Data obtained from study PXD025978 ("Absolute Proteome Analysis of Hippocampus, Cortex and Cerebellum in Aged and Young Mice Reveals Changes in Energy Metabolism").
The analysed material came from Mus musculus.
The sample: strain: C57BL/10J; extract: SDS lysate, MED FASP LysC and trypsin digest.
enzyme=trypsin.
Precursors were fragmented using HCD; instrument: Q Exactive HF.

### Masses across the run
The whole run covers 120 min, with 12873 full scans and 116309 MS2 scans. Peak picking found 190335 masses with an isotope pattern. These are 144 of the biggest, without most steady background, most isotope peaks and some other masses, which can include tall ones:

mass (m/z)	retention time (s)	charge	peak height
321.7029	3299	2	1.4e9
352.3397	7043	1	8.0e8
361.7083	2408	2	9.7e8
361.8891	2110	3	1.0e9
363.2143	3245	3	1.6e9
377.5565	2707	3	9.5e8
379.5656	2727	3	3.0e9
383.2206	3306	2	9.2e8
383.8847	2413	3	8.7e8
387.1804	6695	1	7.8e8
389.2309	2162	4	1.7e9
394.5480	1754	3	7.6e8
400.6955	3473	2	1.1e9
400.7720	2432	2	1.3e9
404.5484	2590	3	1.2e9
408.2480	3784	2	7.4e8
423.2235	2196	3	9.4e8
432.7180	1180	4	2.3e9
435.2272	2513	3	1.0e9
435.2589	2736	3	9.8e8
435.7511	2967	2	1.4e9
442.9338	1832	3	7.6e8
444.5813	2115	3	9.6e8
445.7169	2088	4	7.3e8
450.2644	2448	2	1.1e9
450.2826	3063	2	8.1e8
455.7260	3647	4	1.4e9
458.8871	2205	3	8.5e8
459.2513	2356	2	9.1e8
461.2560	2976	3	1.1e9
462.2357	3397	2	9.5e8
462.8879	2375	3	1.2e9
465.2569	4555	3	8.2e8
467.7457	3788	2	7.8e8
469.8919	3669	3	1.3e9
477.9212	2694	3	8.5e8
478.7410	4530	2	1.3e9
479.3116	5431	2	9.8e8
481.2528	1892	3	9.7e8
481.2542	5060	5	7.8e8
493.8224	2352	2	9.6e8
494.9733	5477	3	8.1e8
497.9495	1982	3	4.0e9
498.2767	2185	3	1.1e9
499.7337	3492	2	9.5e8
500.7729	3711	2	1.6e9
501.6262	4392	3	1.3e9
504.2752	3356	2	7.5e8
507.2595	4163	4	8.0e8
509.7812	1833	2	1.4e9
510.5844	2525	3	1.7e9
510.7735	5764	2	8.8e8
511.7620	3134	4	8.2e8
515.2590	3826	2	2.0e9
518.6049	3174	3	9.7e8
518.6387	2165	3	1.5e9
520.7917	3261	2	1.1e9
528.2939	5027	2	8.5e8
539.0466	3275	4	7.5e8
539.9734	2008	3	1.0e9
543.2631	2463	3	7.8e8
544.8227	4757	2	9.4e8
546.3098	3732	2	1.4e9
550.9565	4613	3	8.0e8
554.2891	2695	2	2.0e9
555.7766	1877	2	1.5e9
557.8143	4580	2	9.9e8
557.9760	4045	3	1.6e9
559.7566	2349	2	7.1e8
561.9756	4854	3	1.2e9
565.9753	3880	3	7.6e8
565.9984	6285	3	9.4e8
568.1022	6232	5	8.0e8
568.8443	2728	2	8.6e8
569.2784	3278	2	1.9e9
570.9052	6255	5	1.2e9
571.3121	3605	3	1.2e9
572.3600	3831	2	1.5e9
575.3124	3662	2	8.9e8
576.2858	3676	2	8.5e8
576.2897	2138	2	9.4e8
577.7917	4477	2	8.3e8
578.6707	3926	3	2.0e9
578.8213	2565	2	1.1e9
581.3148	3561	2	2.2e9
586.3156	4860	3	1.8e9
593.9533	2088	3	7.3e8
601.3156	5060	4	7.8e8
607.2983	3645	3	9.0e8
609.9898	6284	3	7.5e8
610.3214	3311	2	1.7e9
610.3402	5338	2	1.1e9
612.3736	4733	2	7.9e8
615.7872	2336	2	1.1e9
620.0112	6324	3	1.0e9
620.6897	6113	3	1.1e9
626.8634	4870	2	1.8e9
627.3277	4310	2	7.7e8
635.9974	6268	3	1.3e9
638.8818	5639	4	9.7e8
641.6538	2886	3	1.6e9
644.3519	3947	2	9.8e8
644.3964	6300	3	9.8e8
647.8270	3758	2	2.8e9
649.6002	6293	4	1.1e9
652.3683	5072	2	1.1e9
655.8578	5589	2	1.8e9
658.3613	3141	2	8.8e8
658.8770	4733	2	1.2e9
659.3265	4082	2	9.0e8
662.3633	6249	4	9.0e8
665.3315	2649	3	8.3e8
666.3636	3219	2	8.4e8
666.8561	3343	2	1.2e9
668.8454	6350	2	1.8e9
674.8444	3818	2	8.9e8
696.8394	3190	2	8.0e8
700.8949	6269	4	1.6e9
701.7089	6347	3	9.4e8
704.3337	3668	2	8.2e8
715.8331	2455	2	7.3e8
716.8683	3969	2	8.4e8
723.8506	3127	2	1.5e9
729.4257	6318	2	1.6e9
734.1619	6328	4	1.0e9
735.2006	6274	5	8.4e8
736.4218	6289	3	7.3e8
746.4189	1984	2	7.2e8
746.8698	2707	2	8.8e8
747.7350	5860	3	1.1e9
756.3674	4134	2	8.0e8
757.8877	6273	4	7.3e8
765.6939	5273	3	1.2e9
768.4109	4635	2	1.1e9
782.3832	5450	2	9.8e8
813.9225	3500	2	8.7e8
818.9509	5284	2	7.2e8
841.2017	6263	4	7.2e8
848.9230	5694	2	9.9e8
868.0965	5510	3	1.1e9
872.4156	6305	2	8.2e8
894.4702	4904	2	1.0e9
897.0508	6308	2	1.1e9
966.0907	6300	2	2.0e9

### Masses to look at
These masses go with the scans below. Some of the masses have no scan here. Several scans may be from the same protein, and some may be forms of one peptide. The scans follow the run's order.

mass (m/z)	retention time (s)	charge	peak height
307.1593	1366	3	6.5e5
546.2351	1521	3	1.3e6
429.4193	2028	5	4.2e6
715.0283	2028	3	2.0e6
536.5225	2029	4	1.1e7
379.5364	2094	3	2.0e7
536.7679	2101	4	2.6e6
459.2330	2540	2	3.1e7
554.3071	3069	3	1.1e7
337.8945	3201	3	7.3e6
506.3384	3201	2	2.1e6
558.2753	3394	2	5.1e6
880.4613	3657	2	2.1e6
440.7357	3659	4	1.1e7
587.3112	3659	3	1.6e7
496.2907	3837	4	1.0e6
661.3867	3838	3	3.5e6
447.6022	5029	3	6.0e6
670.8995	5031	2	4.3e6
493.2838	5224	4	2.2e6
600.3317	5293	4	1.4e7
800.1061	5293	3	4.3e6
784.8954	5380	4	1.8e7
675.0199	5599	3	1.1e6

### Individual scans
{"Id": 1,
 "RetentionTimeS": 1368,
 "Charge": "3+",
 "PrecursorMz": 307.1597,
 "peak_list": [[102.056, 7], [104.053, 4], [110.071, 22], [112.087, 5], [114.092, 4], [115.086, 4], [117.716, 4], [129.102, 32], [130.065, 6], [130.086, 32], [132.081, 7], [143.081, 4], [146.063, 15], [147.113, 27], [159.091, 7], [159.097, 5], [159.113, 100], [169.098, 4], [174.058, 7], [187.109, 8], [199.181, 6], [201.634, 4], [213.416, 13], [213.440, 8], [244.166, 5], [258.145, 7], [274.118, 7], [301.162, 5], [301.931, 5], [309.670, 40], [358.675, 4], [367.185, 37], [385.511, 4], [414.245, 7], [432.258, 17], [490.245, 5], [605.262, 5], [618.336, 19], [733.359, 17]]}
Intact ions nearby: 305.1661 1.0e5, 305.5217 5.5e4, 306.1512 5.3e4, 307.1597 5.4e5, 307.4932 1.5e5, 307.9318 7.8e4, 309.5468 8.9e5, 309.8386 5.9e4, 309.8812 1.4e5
Assignments: immonium E at 102.056 | immonium R-NH3 at 112.087 | y1-H2O+ at 129.102 | y1-NH3+ at 130.086 | y1+ at 147.113 | immonium W at 159.091 | a2+ at 159.113 | b2-H2O+ at 169.098 | b2+ at 187.109 | y2-H2O+ at 258.145 | y4-NH3++ at 301.162 | y4++ at 309.670 | y5-NH3++ at 358.675 | y5++ at 367.185 | y3-H2O+ at 414.245 | y3+ at 432.258 | y4+ at 618.336 | y5+ at 733.359
Candidate: SVDWREK
How sure: 0.98
Lower-ranked matches: n/a
Source protein: Procathepsin L (Ctsl, P06797)

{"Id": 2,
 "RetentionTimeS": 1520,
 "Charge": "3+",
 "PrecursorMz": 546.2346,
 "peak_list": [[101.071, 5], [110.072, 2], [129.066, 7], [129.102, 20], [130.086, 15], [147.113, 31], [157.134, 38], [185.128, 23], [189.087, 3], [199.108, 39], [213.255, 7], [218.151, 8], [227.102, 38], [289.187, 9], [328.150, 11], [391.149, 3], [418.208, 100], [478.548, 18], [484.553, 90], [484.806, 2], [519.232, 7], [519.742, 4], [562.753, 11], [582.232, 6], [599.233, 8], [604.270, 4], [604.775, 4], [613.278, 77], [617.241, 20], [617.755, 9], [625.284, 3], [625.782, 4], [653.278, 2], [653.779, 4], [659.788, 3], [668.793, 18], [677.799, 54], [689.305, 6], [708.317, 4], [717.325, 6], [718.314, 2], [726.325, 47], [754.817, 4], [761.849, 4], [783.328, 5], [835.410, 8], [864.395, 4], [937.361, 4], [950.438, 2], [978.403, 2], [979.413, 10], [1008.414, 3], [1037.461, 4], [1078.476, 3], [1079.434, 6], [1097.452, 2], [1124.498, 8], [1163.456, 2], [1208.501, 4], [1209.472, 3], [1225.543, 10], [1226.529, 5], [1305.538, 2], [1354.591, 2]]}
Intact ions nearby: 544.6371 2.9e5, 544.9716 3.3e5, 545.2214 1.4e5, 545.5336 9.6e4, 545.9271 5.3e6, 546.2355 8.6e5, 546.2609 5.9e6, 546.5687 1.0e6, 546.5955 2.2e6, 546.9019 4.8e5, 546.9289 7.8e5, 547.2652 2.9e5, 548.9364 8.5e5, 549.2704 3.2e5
Assignments: a2+ at 101.071 | b2+ at 129.066 | y1-H2O+ at 129.102 | y1-NH3+ at 130.086 | y1+ at 147.113 | y11++ at 625.284 | y11++ isotope at 625.782 | y12-H2O++ at 659.788 | y12++ at 668.793 | y14++ at 754.817 | y15++ at 783.328 | y7+ at 864.395 | y8+ at 979.413 | y9+ at 1078.476
Candidate: AGGDSGNVDDDCERVK
How sure: 0.90
Lower-ranked matches: n/a
Source protein: Ubiquitin carboxyl-terminal hydrolase 47 (Usp47, Q8BY87)

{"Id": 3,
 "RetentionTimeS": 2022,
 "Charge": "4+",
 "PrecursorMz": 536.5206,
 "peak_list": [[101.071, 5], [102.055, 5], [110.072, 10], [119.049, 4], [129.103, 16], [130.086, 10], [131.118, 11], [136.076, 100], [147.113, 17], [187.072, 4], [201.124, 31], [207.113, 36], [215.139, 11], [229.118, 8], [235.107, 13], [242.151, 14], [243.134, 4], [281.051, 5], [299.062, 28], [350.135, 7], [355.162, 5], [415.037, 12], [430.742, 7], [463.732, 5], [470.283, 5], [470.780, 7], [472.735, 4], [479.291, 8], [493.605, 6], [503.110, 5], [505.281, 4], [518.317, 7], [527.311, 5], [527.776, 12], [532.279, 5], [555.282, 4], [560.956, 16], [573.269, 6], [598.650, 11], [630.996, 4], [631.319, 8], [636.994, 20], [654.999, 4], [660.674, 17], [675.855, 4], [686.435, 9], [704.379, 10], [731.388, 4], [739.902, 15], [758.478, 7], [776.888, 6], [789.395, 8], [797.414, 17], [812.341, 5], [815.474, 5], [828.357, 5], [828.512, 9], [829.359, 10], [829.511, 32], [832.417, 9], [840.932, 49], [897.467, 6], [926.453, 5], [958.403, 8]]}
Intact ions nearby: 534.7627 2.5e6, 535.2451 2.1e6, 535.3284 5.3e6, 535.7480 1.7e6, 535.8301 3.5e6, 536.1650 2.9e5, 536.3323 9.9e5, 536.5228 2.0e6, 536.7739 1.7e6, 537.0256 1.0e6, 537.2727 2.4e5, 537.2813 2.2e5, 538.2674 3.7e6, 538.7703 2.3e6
Assignments: immonium Q at 101.071 | immonium E at 102.055 | immonium H at 110.072 | y1-H2O+ at 129.103 | y1-NH3+ at 130.086 | immonium Y at 136.076 | y1+ at 147.113 | AD internal at 187.072 | y2-NH3+ at 201.124 | a2+ at 207.113 | DL internal at 229.118 | b2+ at 235.107 | b3+ at 350.135 | y13+++ at 493.605 | y15+++ at 560.956 | y16+++ at 598.650 | y17+++ at 636.994 | y18+++ at 660.674 | y6+ at 686.435 | y12++ at 704.379 | y13-NH3++ at 731.388 | y13++ at 739.902 | y14++ at 797.414 | y7+ at 815.474 | y15-NH3++ at 832.417 | y15++ at 840.932 | y16++ at 897.467
Candidate: YADLSDAANRNHEALRQAK
How sure: 0.99
Lower-ranked matches: n/a
Source protein: Peripherin (Prph, P15331)

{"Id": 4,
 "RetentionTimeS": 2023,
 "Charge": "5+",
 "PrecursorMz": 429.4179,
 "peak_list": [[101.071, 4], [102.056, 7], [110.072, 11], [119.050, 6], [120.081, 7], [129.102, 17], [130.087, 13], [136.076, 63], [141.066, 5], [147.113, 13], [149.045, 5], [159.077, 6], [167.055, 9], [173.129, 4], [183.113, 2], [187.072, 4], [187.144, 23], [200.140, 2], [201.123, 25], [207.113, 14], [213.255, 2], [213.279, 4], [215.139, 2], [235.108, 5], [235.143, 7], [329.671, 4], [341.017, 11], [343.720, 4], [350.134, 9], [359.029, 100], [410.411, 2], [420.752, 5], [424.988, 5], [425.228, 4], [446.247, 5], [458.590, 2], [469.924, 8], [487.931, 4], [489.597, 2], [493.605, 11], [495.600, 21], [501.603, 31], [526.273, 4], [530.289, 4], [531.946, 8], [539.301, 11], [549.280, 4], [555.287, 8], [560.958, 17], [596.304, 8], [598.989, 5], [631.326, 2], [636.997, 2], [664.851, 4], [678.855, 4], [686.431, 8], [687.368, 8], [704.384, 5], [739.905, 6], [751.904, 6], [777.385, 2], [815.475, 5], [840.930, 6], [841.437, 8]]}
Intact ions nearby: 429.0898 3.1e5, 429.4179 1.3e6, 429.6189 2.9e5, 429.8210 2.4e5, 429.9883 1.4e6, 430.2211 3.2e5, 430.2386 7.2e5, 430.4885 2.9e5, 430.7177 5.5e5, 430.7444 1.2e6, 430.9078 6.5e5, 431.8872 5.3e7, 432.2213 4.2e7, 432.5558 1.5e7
Same neutral mass as scan 3, in a different charge state and at about the same time. Shared peaks include that scan's y6+, y7+, y12++, y13++, y13+++, y15++, y15+++ and y17+++.
Assignments: immonium Q at 101.071 | immonium E at 102.056 | immonium H at 110.072 | y1-H2O+ at 129.102 | y1-NH3+ at 130.087 | immonium Y at 136.076 | y1+ at 147.113 | y2-H2O+ at 200.140 | y2-NH3+ at 201.123 | a2+ at 207.113 | b2+ at 235.108 | y6++ at 343.720 | b3+ at 350.134 | y11+++ at 446.247 | y12+++ at 469.924 | y13+++ at 493.605 | y14+++ at 531.946 | y15+++ at 560.958 | y17+++ at 636.997 | y6+ at 686.431 | y12++ at 704.384 | y13++ at 739.905 | y7+ at 815.475 | y15++ at 840.930 | y15++ isotope at 841.437
Candidate: YADLSDAANRNHEALRQAK
How sure: 0.99
Lower-ranked matches: n/a
Source protein: Peripherin (Prph, P15331)

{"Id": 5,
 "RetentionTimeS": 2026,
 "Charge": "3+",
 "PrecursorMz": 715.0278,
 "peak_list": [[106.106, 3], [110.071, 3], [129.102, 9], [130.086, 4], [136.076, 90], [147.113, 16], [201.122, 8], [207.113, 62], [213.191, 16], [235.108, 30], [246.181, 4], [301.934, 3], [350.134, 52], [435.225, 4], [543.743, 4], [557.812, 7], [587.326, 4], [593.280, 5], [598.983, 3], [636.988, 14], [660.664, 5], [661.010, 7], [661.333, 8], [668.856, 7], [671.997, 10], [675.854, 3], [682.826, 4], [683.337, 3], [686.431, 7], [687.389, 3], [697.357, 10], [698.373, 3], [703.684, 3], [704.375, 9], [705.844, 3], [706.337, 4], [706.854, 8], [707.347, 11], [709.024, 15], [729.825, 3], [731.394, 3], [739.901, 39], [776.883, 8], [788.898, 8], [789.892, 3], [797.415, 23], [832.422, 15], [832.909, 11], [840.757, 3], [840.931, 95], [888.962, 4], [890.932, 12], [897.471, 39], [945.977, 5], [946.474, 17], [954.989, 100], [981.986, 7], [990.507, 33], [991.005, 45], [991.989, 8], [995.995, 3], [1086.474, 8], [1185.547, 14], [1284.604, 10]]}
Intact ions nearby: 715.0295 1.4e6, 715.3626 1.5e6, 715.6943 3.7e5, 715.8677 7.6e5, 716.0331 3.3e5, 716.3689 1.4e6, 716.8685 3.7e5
Same neutral mass as scan 3, in a different charge state and at about the same time. Recurring here: scan 3's b3+, y1+, y6+, y12++, y13++, y14++, y15++ and y16++.
Assignments: immonium H at 110.071 | y1-H2O+ at 129.102 | y1-NH3+ at 130.086 | immonium Y at 136.076 | y1+ at 147.113 | y2-NH3+ at 201.122 | a2+ at 207.113 | b2+ at 235.108 | b3+ at 350.134 | y6+ at 686.431 | y12++ at 704.375 | p-H2O+++ at 709.024 | y13-NH3++ at 731.394 | y13++ at 739.901 | y14-NH3++ at 788.898 | y14++ at 797.415 | y15-NH3++ at 832.422 | y15++ at 840.931 | y16-NH3++ at 888.962 | y16++ at 897.471 | y17-H2O++ at 945.977 | y17-NH3++ at 946.474 | y17++ at 954.989 | y18-NH3++ at 981.986 | y18++ at 990.507 | y18++ isotope at 991.005
Candidate: YADLSDAANRNHEALRQAK
How sure: 0.99
Lower-ranked matches: n/a
Source protein: Peripherin (Prph, P15331)

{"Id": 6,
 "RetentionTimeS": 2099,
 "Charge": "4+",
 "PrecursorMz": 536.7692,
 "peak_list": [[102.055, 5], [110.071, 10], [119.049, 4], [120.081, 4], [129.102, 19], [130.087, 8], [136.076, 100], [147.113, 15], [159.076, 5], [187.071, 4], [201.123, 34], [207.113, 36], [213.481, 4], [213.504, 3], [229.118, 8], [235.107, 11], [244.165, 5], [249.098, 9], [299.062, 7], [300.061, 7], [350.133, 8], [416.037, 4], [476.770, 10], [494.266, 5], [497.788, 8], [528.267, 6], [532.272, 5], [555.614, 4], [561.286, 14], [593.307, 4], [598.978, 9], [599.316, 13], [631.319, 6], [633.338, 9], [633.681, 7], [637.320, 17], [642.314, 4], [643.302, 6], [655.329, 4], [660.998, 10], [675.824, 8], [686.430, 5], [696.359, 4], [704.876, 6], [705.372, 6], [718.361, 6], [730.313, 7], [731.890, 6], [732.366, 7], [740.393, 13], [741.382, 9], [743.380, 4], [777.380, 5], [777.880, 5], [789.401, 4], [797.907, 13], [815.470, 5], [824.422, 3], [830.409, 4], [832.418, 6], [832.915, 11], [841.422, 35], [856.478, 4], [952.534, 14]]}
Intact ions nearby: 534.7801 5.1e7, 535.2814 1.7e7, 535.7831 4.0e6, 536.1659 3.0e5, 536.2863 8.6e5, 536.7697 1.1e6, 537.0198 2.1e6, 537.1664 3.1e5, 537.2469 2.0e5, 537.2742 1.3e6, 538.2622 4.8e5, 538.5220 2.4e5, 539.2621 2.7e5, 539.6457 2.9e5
Compared with scan 5, this peptide measures about 0.99 Da heavier. The peaks in common include scan 5's b2+, b3+, y1+ and y6+. Shifted by that mass, divided by the ion's charge: that scan's y12++ to 704.876, y13++ to 740.393, y14++ to 797.907, y15++ to 841.422.
Assignments: immonium E at 102.055 | immonium H at 110.071 | y1-H2O+ at 129.102 | y1-NH3+ at 130.087 | immonium Y at 136.076 | y1+ at 147.113 | AD-CO internal at 159.076 | AD internal at 187.071 | y2-NH3+ at 201.123 | a2+ at 207.113 | DL internal at 229.118 | b2+ at 235.107 | b3+ at 350.133 | y8++ at 476.770 | y14+++ at 532.272 | y15+++ at 561.286 | y16+++ at 598.978 | y16+++ isotope at 599.316 | y17+++ at 637.320 | y18+++ at 660.998 | y6+ at 686.430 | y12-NH3++ at 696.359 | y12++ at 704.876 | y12++ isotope at 705.372 | y13++ at 740.393 | y14++ at 797.907 | y7+ at 815.470 | y15-H2O++ at 832.418 | y15-NH3++ at 832.915 | y15++ at 841.422 | y8+ at 952.534
Candidate: YADLSDAANRN[Deamidated]HEALRQAK
How sure: 0.65
Lower-ranked matches: YADLSDAAN[Deamidated]RNHEALRQAK (0.30); YADLSDAANR[Deamidated]NHEALRQAK (0.05)
Too few site-determining ions to place the modification firmly.
Source protein: Peripherin (Prph, P15331)

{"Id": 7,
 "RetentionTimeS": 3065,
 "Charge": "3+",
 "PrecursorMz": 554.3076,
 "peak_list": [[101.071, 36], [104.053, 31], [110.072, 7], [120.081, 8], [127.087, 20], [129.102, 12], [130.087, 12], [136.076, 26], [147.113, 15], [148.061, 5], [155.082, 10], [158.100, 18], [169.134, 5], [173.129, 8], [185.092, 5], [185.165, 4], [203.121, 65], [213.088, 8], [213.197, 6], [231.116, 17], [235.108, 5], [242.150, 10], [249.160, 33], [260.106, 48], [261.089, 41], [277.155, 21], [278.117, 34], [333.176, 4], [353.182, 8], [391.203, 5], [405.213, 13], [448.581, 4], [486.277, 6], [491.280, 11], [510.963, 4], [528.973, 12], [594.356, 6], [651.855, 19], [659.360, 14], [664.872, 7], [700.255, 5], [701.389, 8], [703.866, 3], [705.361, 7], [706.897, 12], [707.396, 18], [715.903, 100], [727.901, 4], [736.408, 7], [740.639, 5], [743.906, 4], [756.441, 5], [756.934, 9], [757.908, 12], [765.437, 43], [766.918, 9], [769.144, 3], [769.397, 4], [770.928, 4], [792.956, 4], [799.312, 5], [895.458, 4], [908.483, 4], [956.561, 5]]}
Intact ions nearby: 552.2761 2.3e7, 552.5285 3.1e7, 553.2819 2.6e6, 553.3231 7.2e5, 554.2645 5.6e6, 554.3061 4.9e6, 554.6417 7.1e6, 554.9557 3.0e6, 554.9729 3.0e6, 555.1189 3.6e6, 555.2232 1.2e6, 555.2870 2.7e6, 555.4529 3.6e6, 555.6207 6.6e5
Assignments: immonium M at 104.053 | y1-H2O+ at 129.102 | y1-NH3+ at 130.087 | y1+ at 147.113 | a2+ at 203.121 | b2+ at 231.116 | y3+ at 333.176 | y6++ at 353.182 | y11++ at 659.360 | b11++ at 664.872 | y12-H2O++ at 706.897 | y12-NH3++ at 707.396 | y12++ at 715.903 | b13++ at 757.908 | y13++ at 765.437 | b8+ at 956.561
Candidate: MVLIRTIETRDGEK
How sure: 0.90
Lower-ranked matches: n/a
Source protein: Peripherin (Prph, P15331)

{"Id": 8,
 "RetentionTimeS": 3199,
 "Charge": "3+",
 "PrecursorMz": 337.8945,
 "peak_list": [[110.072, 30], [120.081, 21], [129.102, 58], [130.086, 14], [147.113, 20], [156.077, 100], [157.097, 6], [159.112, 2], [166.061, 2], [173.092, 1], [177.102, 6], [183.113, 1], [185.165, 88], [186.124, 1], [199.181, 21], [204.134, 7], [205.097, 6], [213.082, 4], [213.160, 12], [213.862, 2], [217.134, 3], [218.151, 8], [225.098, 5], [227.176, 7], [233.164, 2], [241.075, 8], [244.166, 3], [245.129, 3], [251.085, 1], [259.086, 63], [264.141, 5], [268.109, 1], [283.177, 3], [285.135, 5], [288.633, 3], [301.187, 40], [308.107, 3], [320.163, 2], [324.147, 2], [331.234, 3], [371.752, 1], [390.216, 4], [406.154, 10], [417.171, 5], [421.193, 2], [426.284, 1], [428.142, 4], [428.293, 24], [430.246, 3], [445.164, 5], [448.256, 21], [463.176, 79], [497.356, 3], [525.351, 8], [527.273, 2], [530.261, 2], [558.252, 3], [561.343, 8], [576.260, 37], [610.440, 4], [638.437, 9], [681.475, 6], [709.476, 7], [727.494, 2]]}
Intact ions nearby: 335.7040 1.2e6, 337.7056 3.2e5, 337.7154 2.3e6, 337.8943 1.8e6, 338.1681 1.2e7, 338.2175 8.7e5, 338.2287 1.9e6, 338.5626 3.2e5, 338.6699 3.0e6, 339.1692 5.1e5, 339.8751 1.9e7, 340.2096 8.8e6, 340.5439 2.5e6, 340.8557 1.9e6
Assignments: a2+ at 129.102 | y1-NH3+ at 130.086 | y1+ at 147.113 | b2+ at 157.097 | y2+ at 218.151 | y5++ at 244.166 | b6-NH3++ at 283.177 | y3+ at 331.234 | y7++ at 371.752 | b4+ at 426.284 | y8++ at 428.293 | a5+ at 497.356 | b5+ at 525.351
Candidate: GVLRVGVLAK
How sure: 0.99
Lower-ranked matches: n/a
Source protein: Zinc finger RNA-binding protein (Zfr, O88532)

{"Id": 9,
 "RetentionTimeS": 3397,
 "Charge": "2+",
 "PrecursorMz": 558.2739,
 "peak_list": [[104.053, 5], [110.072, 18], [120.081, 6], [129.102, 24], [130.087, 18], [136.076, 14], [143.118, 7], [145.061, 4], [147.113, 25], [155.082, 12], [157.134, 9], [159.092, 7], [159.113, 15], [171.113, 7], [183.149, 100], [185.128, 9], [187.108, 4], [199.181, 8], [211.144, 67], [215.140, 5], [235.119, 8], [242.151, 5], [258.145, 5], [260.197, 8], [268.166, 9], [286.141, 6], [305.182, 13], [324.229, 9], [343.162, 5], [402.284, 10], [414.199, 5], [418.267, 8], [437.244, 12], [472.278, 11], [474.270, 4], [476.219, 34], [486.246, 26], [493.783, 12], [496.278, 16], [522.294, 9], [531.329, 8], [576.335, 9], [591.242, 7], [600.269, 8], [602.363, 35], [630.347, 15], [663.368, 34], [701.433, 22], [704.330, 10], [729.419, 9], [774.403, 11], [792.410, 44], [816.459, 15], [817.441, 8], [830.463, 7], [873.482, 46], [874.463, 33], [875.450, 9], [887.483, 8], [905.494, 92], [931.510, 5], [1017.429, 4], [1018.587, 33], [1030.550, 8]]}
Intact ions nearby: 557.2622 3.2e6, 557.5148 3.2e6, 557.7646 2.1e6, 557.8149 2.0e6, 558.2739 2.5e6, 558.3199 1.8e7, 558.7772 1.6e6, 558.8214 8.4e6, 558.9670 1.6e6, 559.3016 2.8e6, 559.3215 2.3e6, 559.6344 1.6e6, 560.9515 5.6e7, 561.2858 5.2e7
Assignments: y1-H2O+ at 129.102 | y1-NH3+ at 130.087 | b2+ at 145.061 | y1+ at 147.113 | y2-H2O+ at 258.145 | y4+ at 476.219 | y9++ at 486.246 | y5+ at 591.242 | y6+ at 704.330
Candidate: GSPGLLDPCEK
How sure: 0.90
Lower-ranked matches: n/a
Source protein: Zinc finger RNA-binding protein (Zfr, O88532)
Probable co-eluting peptide: LATTVSAPDLK, charge 2, m/z 558.32; its peaks: b2+ at 185.128 | y2+ at 260.197 | y4+ at 472.278 | y6+ at 630.347 | y7+ at 729.419 | y8+ at 830.463 | y9+ at 931.510

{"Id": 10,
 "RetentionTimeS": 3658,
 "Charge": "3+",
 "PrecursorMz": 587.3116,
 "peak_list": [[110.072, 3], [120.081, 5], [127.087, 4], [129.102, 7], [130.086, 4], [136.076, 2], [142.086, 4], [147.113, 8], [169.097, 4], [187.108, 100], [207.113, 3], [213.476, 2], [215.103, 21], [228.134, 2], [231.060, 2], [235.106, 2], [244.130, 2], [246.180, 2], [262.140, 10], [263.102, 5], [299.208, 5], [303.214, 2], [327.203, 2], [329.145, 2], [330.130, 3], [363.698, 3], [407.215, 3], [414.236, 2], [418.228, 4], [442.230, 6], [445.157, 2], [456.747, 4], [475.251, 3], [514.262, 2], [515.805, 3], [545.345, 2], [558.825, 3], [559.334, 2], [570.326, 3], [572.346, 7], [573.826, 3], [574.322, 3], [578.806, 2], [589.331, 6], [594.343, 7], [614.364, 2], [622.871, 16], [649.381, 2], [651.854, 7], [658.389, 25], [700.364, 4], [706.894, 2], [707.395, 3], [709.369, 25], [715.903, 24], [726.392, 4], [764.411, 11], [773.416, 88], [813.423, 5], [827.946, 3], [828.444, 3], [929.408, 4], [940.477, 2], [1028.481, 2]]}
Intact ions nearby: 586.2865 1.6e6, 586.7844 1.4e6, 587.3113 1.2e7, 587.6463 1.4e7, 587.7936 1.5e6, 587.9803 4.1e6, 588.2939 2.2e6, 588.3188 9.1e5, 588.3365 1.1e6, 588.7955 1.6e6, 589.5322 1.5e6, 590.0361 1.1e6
Assignments: y1-H2O+ at 129.102 | y1-NH3+ at 130.086 | y1+ at 147.113 | a2+ at 187.108 | b2+ at 215.103 | DD internal at 231.060 | y2+ at 303.214 | b3+ at 330.130 | b4+ at 445.157 | y8++ at 515.805 | y4+ at 545.345 | y9++ at 572.346 | y10-NH3++ at 614.364 | y10++ at 622.871 | y11-H2O++ at 649.381 | y11++ at 658.389 | y12-H2O++ at 706.894 | y12-NH3++ at 707.395 | y12++ at 715.903 | y13-H2O++ at 764.411 | y13++ at 773.416
Candidate: DVDDATLSRLELERK
How sure: 0.99
Lower-ranked matches: n/a
Source protein: Peripherin (Prph, P15331)

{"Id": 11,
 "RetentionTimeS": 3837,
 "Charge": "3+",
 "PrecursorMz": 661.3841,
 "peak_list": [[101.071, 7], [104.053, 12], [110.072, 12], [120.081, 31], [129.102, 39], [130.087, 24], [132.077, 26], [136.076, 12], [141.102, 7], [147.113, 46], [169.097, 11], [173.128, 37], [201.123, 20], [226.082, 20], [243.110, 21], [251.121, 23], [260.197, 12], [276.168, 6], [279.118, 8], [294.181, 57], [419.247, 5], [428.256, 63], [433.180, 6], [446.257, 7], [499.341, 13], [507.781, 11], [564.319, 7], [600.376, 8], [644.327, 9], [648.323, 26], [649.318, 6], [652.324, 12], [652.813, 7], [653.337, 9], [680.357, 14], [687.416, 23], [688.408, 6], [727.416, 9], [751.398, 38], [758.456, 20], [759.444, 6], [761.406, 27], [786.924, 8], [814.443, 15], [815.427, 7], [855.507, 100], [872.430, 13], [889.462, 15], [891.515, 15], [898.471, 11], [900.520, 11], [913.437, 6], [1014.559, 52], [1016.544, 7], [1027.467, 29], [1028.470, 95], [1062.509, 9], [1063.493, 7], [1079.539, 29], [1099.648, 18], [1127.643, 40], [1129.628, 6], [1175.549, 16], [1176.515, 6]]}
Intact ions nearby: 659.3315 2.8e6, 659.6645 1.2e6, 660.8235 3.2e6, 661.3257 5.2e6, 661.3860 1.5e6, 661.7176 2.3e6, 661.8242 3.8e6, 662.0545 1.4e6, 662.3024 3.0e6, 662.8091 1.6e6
Assignments: y1-H2O+ at 129.102 | y1-NH3+ at 130.087 | y1+ at 147.113 | a2+ at 173.128 | b2+ at 201.123 | y8-H2O++ at 419.247 | y8++ at 428.256 | y4+ at 499.341 | b9++ at 507.781 | b10++ at 564.319 | y5+ at 600.376 | y6+ at 687.416 | y7+ at 758.456 | y8+ at 855.507 | y16++ at 891.515 | b8+ at 900.520 | b9+ at 1014.559 | a10+ at 1099.648 | b10+ at 1127.643
Candidate: TVSERITLNLPASTPVRK
How sure: 0.99
Lower-ranked matches: n/a
Source protein: Ubiquitin carboxyl-terminal hydrolase 47 (Usp47, Q8BY87)

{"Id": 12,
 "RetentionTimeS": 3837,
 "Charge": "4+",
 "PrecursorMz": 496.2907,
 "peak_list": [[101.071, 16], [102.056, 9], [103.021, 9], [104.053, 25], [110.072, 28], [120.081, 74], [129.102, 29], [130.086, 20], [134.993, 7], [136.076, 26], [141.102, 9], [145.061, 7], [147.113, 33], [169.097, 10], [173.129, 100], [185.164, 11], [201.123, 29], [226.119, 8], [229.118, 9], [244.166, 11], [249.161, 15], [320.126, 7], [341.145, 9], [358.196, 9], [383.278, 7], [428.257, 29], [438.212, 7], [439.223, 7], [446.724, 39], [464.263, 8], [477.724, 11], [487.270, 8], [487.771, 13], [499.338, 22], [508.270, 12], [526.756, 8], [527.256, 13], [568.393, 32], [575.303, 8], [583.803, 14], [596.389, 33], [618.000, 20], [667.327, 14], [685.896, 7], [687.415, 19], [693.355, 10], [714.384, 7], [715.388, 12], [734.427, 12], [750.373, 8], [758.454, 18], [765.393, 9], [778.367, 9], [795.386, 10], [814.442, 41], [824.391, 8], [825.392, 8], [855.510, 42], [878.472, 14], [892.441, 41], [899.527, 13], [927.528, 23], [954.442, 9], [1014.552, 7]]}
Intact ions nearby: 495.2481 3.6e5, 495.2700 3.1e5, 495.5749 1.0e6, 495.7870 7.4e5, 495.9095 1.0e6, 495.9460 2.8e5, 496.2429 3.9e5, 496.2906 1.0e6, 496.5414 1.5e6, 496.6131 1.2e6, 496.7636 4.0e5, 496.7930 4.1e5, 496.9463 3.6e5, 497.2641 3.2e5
The same neutral mass as scan 11, at another charge and at about the same time. Shared peaks include that scan's b2+, b9+, y1+, y4+, y6+, y7+, y8+ and y8++.
Assignments: immonium E at 102.056 | y1-H2O+ at 129.102 | y1-NH3+ at 130.086 | y1+ at 147.113 | a2+ at 173.129 | b2+ at 201.123 | y8++ at 428.257 | y4+ at 499.338 | y6+ at 687.415 | y7+ at 758.454 | y8+ at 855.510 | b9+ at 1014.552
Candidate: TVSERITLNLPASTPVRK
How sure: 0.90
Lower-ranked matches: n/a
Source protein: Ubiquitin carboxyl-terminal hydrolase 47 (Usp47, Q8BY87)

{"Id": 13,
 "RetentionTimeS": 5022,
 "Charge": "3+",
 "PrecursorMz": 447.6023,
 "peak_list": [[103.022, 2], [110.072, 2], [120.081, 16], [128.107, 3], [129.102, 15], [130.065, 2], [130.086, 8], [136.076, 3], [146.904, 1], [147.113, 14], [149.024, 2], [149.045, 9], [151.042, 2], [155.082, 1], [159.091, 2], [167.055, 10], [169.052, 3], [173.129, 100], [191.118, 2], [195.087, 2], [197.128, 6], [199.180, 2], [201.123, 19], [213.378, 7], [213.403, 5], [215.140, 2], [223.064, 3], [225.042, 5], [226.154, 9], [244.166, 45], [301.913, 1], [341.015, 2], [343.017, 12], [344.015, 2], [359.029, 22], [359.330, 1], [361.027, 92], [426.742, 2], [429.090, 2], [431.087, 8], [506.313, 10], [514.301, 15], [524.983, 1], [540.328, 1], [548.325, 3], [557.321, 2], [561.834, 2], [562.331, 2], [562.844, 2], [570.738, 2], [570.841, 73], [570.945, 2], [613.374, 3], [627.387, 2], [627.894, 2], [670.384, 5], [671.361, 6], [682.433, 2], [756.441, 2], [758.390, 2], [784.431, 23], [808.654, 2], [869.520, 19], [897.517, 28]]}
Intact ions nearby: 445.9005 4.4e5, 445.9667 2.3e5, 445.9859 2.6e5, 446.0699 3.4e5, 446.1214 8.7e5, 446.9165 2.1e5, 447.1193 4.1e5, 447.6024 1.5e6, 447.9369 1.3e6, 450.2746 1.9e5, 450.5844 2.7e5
Assignments: y1-H2O+ at 129.102 | y1-NH3+ at 130.086 | y1+ at 147.113 | a2+ at 173.129 | b2+ at 201.123 | y2-H2O+ at 226.154 | y2+ at 244.166 | y9++ at 514.301 | y10-H2O++ at 561.834 | y10-NH3++ at 562.331 | y10++ at 570.841 | y11++ at 627.387 | y11++ isotope at 627.894
Candidate: SLLSRIAENLPK
How sure: 0.95
Lower-ranked matches: n/a
Source protein: Zinc finger RNA-binding protein (Zfr, O88532)

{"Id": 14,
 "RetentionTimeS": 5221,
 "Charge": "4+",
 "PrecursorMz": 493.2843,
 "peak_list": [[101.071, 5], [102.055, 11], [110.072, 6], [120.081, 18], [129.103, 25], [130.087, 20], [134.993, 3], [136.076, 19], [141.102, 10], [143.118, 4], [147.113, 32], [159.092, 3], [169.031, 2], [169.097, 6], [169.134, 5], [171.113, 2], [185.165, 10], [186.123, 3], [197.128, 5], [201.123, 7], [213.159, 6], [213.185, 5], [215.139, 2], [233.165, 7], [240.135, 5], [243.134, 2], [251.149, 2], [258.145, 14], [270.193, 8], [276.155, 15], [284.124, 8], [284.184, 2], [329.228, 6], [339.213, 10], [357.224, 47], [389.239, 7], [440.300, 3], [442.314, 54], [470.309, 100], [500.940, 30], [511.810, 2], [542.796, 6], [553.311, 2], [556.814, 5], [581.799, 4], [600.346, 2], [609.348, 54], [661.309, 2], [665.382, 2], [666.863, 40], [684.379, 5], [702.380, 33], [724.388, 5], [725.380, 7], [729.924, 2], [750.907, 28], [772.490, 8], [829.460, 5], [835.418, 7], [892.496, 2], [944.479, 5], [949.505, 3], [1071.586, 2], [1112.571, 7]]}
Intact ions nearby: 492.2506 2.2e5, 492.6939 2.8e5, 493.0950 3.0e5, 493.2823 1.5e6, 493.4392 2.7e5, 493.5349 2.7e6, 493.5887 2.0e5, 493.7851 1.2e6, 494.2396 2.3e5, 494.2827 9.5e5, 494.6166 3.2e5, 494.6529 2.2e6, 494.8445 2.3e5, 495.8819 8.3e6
Assignments: immonium E at 102.055 | y1-H2O+ at 129.103 | y1-NH3+ at 130.087 | immonium Y at 136.076 | PA-CO internal at 141.102 | y1+ at 147.113 | PA internal at 169.097 | LS internal at 201.123 | LE-CO internal at 215.139 | LE internal at 243.134 | y2-H2O+ at 258.145 | b2+ at 270.193 | y2+ at 276.155 | PAD internal at 284.124 | b5++ at 284.184 | a3+ at 329.228 | b3-H2O+ at 339.213 | b3+ at 357.224 | y3+ at 389.239 | a4+ at 442.314 | b4+ at 470.309 | y13+++ at 500.940 | b9++ at 511.810 | PADIR internal at 553.311 | y10-H2O++ at 600.346 | y10++ at 609.348 | y11++ at 666.863 | y12++ at 702.380 | y13++ at 750.907 | y7+ at 835.418
Candidate: RLSLPADIRLPEGYLEK
How sure: 0.99
Lower-ranked matches: n/a
Source protein: Cyclin-dependent kinase 16 (Cdk16, Q04735)

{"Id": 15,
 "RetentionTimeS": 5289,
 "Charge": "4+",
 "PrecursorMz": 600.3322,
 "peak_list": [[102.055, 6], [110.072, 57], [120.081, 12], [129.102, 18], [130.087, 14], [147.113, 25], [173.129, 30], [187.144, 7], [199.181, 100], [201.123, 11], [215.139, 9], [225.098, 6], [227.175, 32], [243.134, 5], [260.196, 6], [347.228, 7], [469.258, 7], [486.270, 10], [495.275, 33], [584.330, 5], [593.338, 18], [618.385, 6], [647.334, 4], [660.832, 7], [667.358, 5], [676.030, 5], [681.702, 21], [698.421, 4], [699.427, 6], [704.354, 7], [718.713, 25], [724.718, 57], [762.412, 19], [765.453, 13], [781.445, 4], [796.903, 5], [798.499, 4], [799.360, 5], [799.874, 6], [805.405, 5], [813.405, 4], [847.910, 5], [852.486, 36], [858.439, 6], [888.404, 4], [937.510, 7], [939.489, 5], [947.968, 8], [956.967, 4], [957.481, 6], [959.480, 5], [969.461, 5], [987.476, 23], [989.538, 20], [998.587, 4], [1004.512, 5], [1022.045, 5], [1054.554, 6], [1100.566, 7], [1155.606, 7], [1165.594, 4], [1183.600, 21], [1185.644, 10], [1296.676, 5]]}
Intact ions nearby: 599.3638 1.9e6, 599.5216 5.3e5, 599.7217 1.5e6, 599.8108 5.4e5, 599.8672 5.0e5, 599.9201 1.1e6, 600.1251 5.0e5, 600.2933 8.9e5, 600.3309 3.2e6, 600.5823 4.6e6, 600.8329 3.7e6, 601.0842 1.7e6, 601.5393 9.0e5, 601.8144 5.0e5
Assignments: immonium E at 102.055 | immonium H at 110.072 | immonium F at 120.081 | y1-H2O+ at 129.102 | y1-NH3+ at 130.087 | y1+ at 147.113 | IS-CO internal at 173.129 | a2+ at 199.181 | IS internal at 201.123 | LE-CO internal at 215.139 | HS internal at 225.098 | b2+ at 227.175 | LE internal at 243.134 | y2+ at 260.196 | y3+ at 347.228 | y9-H2O++ at 486.270 | y9++ at 495.275 | y11-H2O++ at 584.330 | y11++ at 593.338 | y6+ at 618.385 | b12-NH3++ at 647.334 | y19+++ at 681.702 | y20+++ at 724.718 | y21+++ at 762.412 | y7+ at 765.453 | y8+ at 852.486 | y9+ at 989.538 | y19++ at 1022.045
Candidate: LLEGEESRISVPVHSFASLSLK
How sure: 0.99
Lower-ranked matches: n/a
Source protein: Peripherin (Prph, P15331)

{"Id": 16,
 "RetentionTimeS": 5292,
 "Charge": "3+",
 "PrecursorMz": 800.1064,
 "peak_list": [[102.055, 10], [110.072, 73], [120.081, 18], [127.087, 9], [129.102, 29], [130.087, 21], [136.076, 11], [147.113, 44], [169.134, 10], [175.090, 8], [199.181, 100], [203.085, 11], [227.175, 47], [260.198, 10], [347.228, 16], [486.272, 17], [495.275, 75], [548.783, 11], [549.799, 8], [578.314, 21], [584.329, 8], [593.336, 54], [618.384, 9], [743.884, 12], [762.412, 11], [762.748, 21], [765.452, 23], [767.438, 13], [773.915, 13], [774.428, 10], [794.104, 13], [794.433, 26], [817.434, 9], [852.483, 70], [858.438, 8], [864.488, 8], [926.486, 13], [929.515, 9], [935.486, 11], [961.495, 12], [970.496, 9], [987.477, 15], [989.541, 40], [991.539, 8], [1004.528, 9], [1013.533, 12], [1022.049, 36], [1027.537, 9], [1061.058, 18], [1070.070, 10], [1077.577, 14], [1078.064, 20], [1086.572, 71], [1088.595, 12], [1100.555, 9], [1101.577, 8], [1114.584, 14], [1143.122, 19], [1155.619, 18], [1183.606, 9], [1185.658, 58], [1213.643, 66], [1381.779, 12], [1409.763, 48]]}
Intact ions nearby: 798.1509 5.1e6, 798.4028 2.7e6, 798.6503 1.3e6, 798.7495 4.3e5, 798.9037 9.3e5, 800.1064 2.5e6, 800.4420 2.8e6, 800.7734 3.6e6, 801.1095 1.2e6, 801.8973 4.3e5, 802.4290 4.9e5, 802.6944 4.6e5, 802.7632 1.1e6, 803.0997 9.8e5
Same neutral mass as scan 15, at another charge and at about the same time. Recurring here: scan 15's y6+, y7+, y8+, y9+, y9++, y11++, y19++ and y21+++.
Assignments: immonium E at 102.055 | immonium H at 110.072 | immonium F at 120.081 | y1-H2O+ at 129.102 | y1-NH3+ at 130.087 | y1+ at 147.113 | a2+ at 199.181 | b2+ at 227.175 | y2+ at 260.198 | y3+ at 347.228 | y9-H2O++ at 486.272 | y9++ at 495.275 | b10-H2O++ at 548.783 | y11-H2O++ at 584.329 | y11++ at 593.336 | y6+ at 618.384 | y21+++ at 762.412 | y21+++ isotope at 762.748 | y7+ at 765.452 | b14++ at 773.915 | p-H2O+++ at 794.104 | p-NH3+++ at 794.433 | b15++ at 817.434 | y8+ at 852.483 | y16++ at 864.488 | b17++ at 926.486 | b18-NH3++ at 961.495 | y9+ at 989.541 | y19-NH3++ at 1013.533 | y19++ at 1022.049 | b9+ at 1027.537 | b20-H2O++ at 1061.058 | b20++ at 1070.070 | y20-H2O++ at 1077.577 | y20-NH3++ at 1078.064 | y20++ at 1086.572 | b10+ at 1114.584 | y21++ at 1143.122 | y11+ at 1185.658 | b11+ at 1213.643 | a13+ at 1381.779 | b13+ at 1409.763
Candidate: LLEGEESRISVPVHSFASLSLK
How sure: 0.99
Lower-ranked matches: n/a
Source protein: Peripherin (Prph, P15331)

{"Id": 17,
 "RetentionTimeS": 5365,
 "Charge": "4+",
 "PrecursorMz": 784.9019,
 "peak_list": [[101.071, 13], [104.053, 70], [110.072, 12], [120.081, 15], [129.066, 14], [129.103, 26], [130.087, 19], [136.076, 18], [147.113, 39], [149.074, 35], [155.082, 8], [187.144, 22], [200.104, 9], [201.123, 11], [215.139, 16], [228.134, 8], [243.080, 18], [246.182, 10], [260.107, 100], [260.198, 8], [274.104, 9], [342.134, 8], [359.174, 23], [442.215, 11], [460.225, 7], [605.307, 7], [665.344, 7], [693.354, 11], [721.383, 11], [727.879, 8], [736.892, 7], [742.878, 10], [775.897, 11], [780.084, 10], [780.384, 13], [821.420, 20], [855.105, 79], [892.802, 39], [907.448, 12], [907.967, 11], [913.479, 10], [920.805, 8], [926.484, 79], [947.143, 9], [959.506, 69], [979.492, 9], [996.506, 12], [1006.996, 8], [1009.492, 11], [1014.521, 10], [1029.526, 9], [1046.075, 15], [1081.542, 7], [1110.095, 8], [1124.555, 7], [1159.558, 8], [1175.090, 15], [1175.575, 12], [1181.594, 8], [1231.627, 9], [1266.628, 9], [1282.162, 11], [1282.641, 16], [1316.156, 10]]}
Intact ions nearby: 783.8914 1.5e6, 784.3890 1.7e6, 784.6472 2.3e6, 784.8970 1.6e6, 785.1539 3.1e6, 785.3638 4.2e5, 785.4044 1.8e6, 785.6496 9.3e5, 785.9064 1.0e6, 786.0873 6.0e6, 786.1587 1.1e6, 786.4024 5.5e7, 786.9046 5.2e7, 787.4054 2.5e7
Assignments: immonium Q at 101.071 | immonium M at 104.053 | y1-H2O+ at 129.103 | y1-NH3+ at 130.087 | y1+ at 147.113 | TI-CO internal at 187.144 | VT internal at 201.123 | TI internal at 215.139 | QV internal at 228.134 | b2-NH3+ at 243.080 | y2+ at 246.182 | b2+ at 260.107 | b3+ at 359.174 | b4-H2O+ at 442.215 | b4+ at 460.225 | y6-NH3+ at 605.307 | y7+ at 721.383 | p-NH3++++ at 780.384 | y22+++ at 821.420 | y23+++ at 855.105 | y24+++ at 892.802 | y25+++ at 926.484 | y26+++ at 959.506 | b17++ at 979.492 | y20++ at 1124.555 | y21++ at 1175.090 | y22++ at 1231.627 | y23++ at 1282.162
Candidate: MQVTITLTSPIIREENMREGDVTSGMVK via the M+1 peak
How sure: 0.80
Lower-ranked matches: MQVTITLTSPIIREEN[Deamidated]MREGDVTSGMVK (0.10)
Either deamidation, or the instrument picked a heavier isotope.
Source protein: Zinc finger RNA-binding protein (Zfr, O88532)

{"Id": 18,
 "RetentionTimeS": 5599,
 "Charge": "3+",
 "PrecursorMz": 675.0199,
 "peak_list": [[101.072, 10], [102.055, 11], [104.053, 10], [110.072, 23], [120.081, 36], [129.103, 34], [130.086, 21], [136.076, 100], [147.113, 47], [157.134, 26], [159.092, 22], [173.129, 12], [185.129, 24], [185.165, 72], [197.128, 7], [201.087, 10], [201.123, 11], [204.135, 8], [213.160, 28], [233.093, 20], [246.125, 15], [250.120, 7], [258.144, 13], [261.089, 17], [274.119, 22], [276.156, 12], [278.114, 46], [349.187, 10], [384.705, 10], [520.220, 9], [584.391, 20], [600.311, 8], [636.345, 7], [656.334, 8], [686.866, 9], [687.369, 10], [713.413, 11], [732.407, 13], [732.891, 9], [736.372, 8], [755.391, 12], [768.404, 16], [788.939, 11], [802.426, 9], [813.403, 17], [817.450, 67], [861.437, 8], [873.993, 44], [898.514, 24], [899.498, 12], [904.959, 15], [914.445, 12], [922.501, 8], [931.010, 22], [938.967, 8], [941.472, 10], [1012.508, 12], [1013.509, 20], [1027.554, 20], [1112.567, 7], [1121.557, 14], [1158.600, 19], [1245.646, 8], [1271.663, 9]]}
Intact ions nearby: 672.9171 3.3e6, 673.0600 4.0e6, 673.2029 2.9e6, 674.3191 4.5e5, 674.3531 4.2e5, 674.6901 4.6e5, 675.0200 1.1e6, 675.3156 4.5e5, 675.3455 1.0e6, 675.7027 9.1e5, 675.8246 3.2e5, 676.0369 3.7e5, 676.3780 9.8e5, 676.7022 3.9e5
Assignments: a1+ at 101.072 | immonium F at 120.081 | y1-H2O+ at 129.103 | y1-NH3+ at 130.086 | y1+ at 147.113 | immonium W at 159.092 | y7+ at 755.391 | b10+ at 768.404 | y8+ at 941.472 | y9+ at 1012.508
Candidate: QAAAAAAAAAATAAWTGTTFTK
How sure: 0.55
Lower-ranked matches: n/a
Source protein: Zinc finger RNA-binding protein (Zfr, O88532), if the peptide is right

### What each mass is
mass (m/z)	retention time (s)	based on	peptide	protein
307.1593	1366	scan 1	SVDWREK	Ctsl
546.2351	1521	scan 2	AGGDSGNVDDDCERVK	Usp47
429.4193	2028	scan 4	YADLSDAANRNHEALRQAK	Prph
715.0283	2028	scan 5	YADLSDAANRNHEALRQAK	Prph
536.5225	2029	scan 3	YADLSDAANRNHEALRQAK	Prph
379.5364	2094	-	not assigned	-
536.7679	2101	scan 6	YADLSDAANRN[Deamidated]HEALRQAK (site uncertain)	Prph
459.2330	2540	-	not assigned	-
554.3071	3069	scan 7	MVLIRTIETRDGEK	Prph
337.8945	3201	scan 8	GVLRVGVLAK	Zfr
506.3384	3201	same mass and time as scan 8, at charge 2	GVLRVGVLAK	Zfr
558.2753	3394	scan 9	GSPGLLDPCEK	Zfr
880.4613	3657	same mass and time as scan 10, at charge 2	DVDDATLSRLELERK	Prph
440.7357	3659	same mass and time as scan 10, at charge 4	DVDDATLSRLELERK	Prph
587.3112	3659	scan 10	DVDDATLSRLELERK	Prph
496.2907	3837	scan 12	TVSERITLNLPASTPVRK	Usp47
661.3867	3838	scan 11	TVSERITLNLPASTPVRK	Usp47
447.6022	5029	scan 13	SLLSRIAENLPK	Zfr
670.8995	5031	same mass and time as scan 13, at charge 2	SLLSRIAENLPK	Zfr
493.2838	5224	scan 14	RLSLPADIRLPEGYLEK	Cdk16
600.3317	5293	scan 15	LLEGEESRISVPVHSFASLSLK	Prph
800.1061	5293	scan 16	LLEGEESRISVPVHSFASLSLK	Prph
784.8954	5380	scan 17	MQVTITLTSPIIREENMREGDVTSGMVK via the M+1 peak (uncertain)	Zfr
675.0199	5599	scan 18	QAAAAAAAAAATAAWTGTTFTK (uncertain)	Zfr, if the peptide is right

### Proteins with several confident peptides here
- Scans 2, 11 and 12: 2 peptides of Ubiquitin carboxyl-terminal hydrolase 47 (Usp47, Q8BY87). These scans cover residues 55-72 and 845-860 of its 1376 residues.
- Scans 3, 4, 5, 6, 7, 10, 15 and 16: 4 peptides of Peripherin (Prph, P15331). These scans cover residues 207-221, 295-313, 403-424 and 441-454 of its 475 residues.
- Scans 8, 9, 13 and 17: 4 peptides of Zinc finger RNA-binding protein (Zfr, O88532). These scans cover residues 787-796, 819-830, 861-888 and 983-993 of its 1074 residues. Scan 18 may belong here too.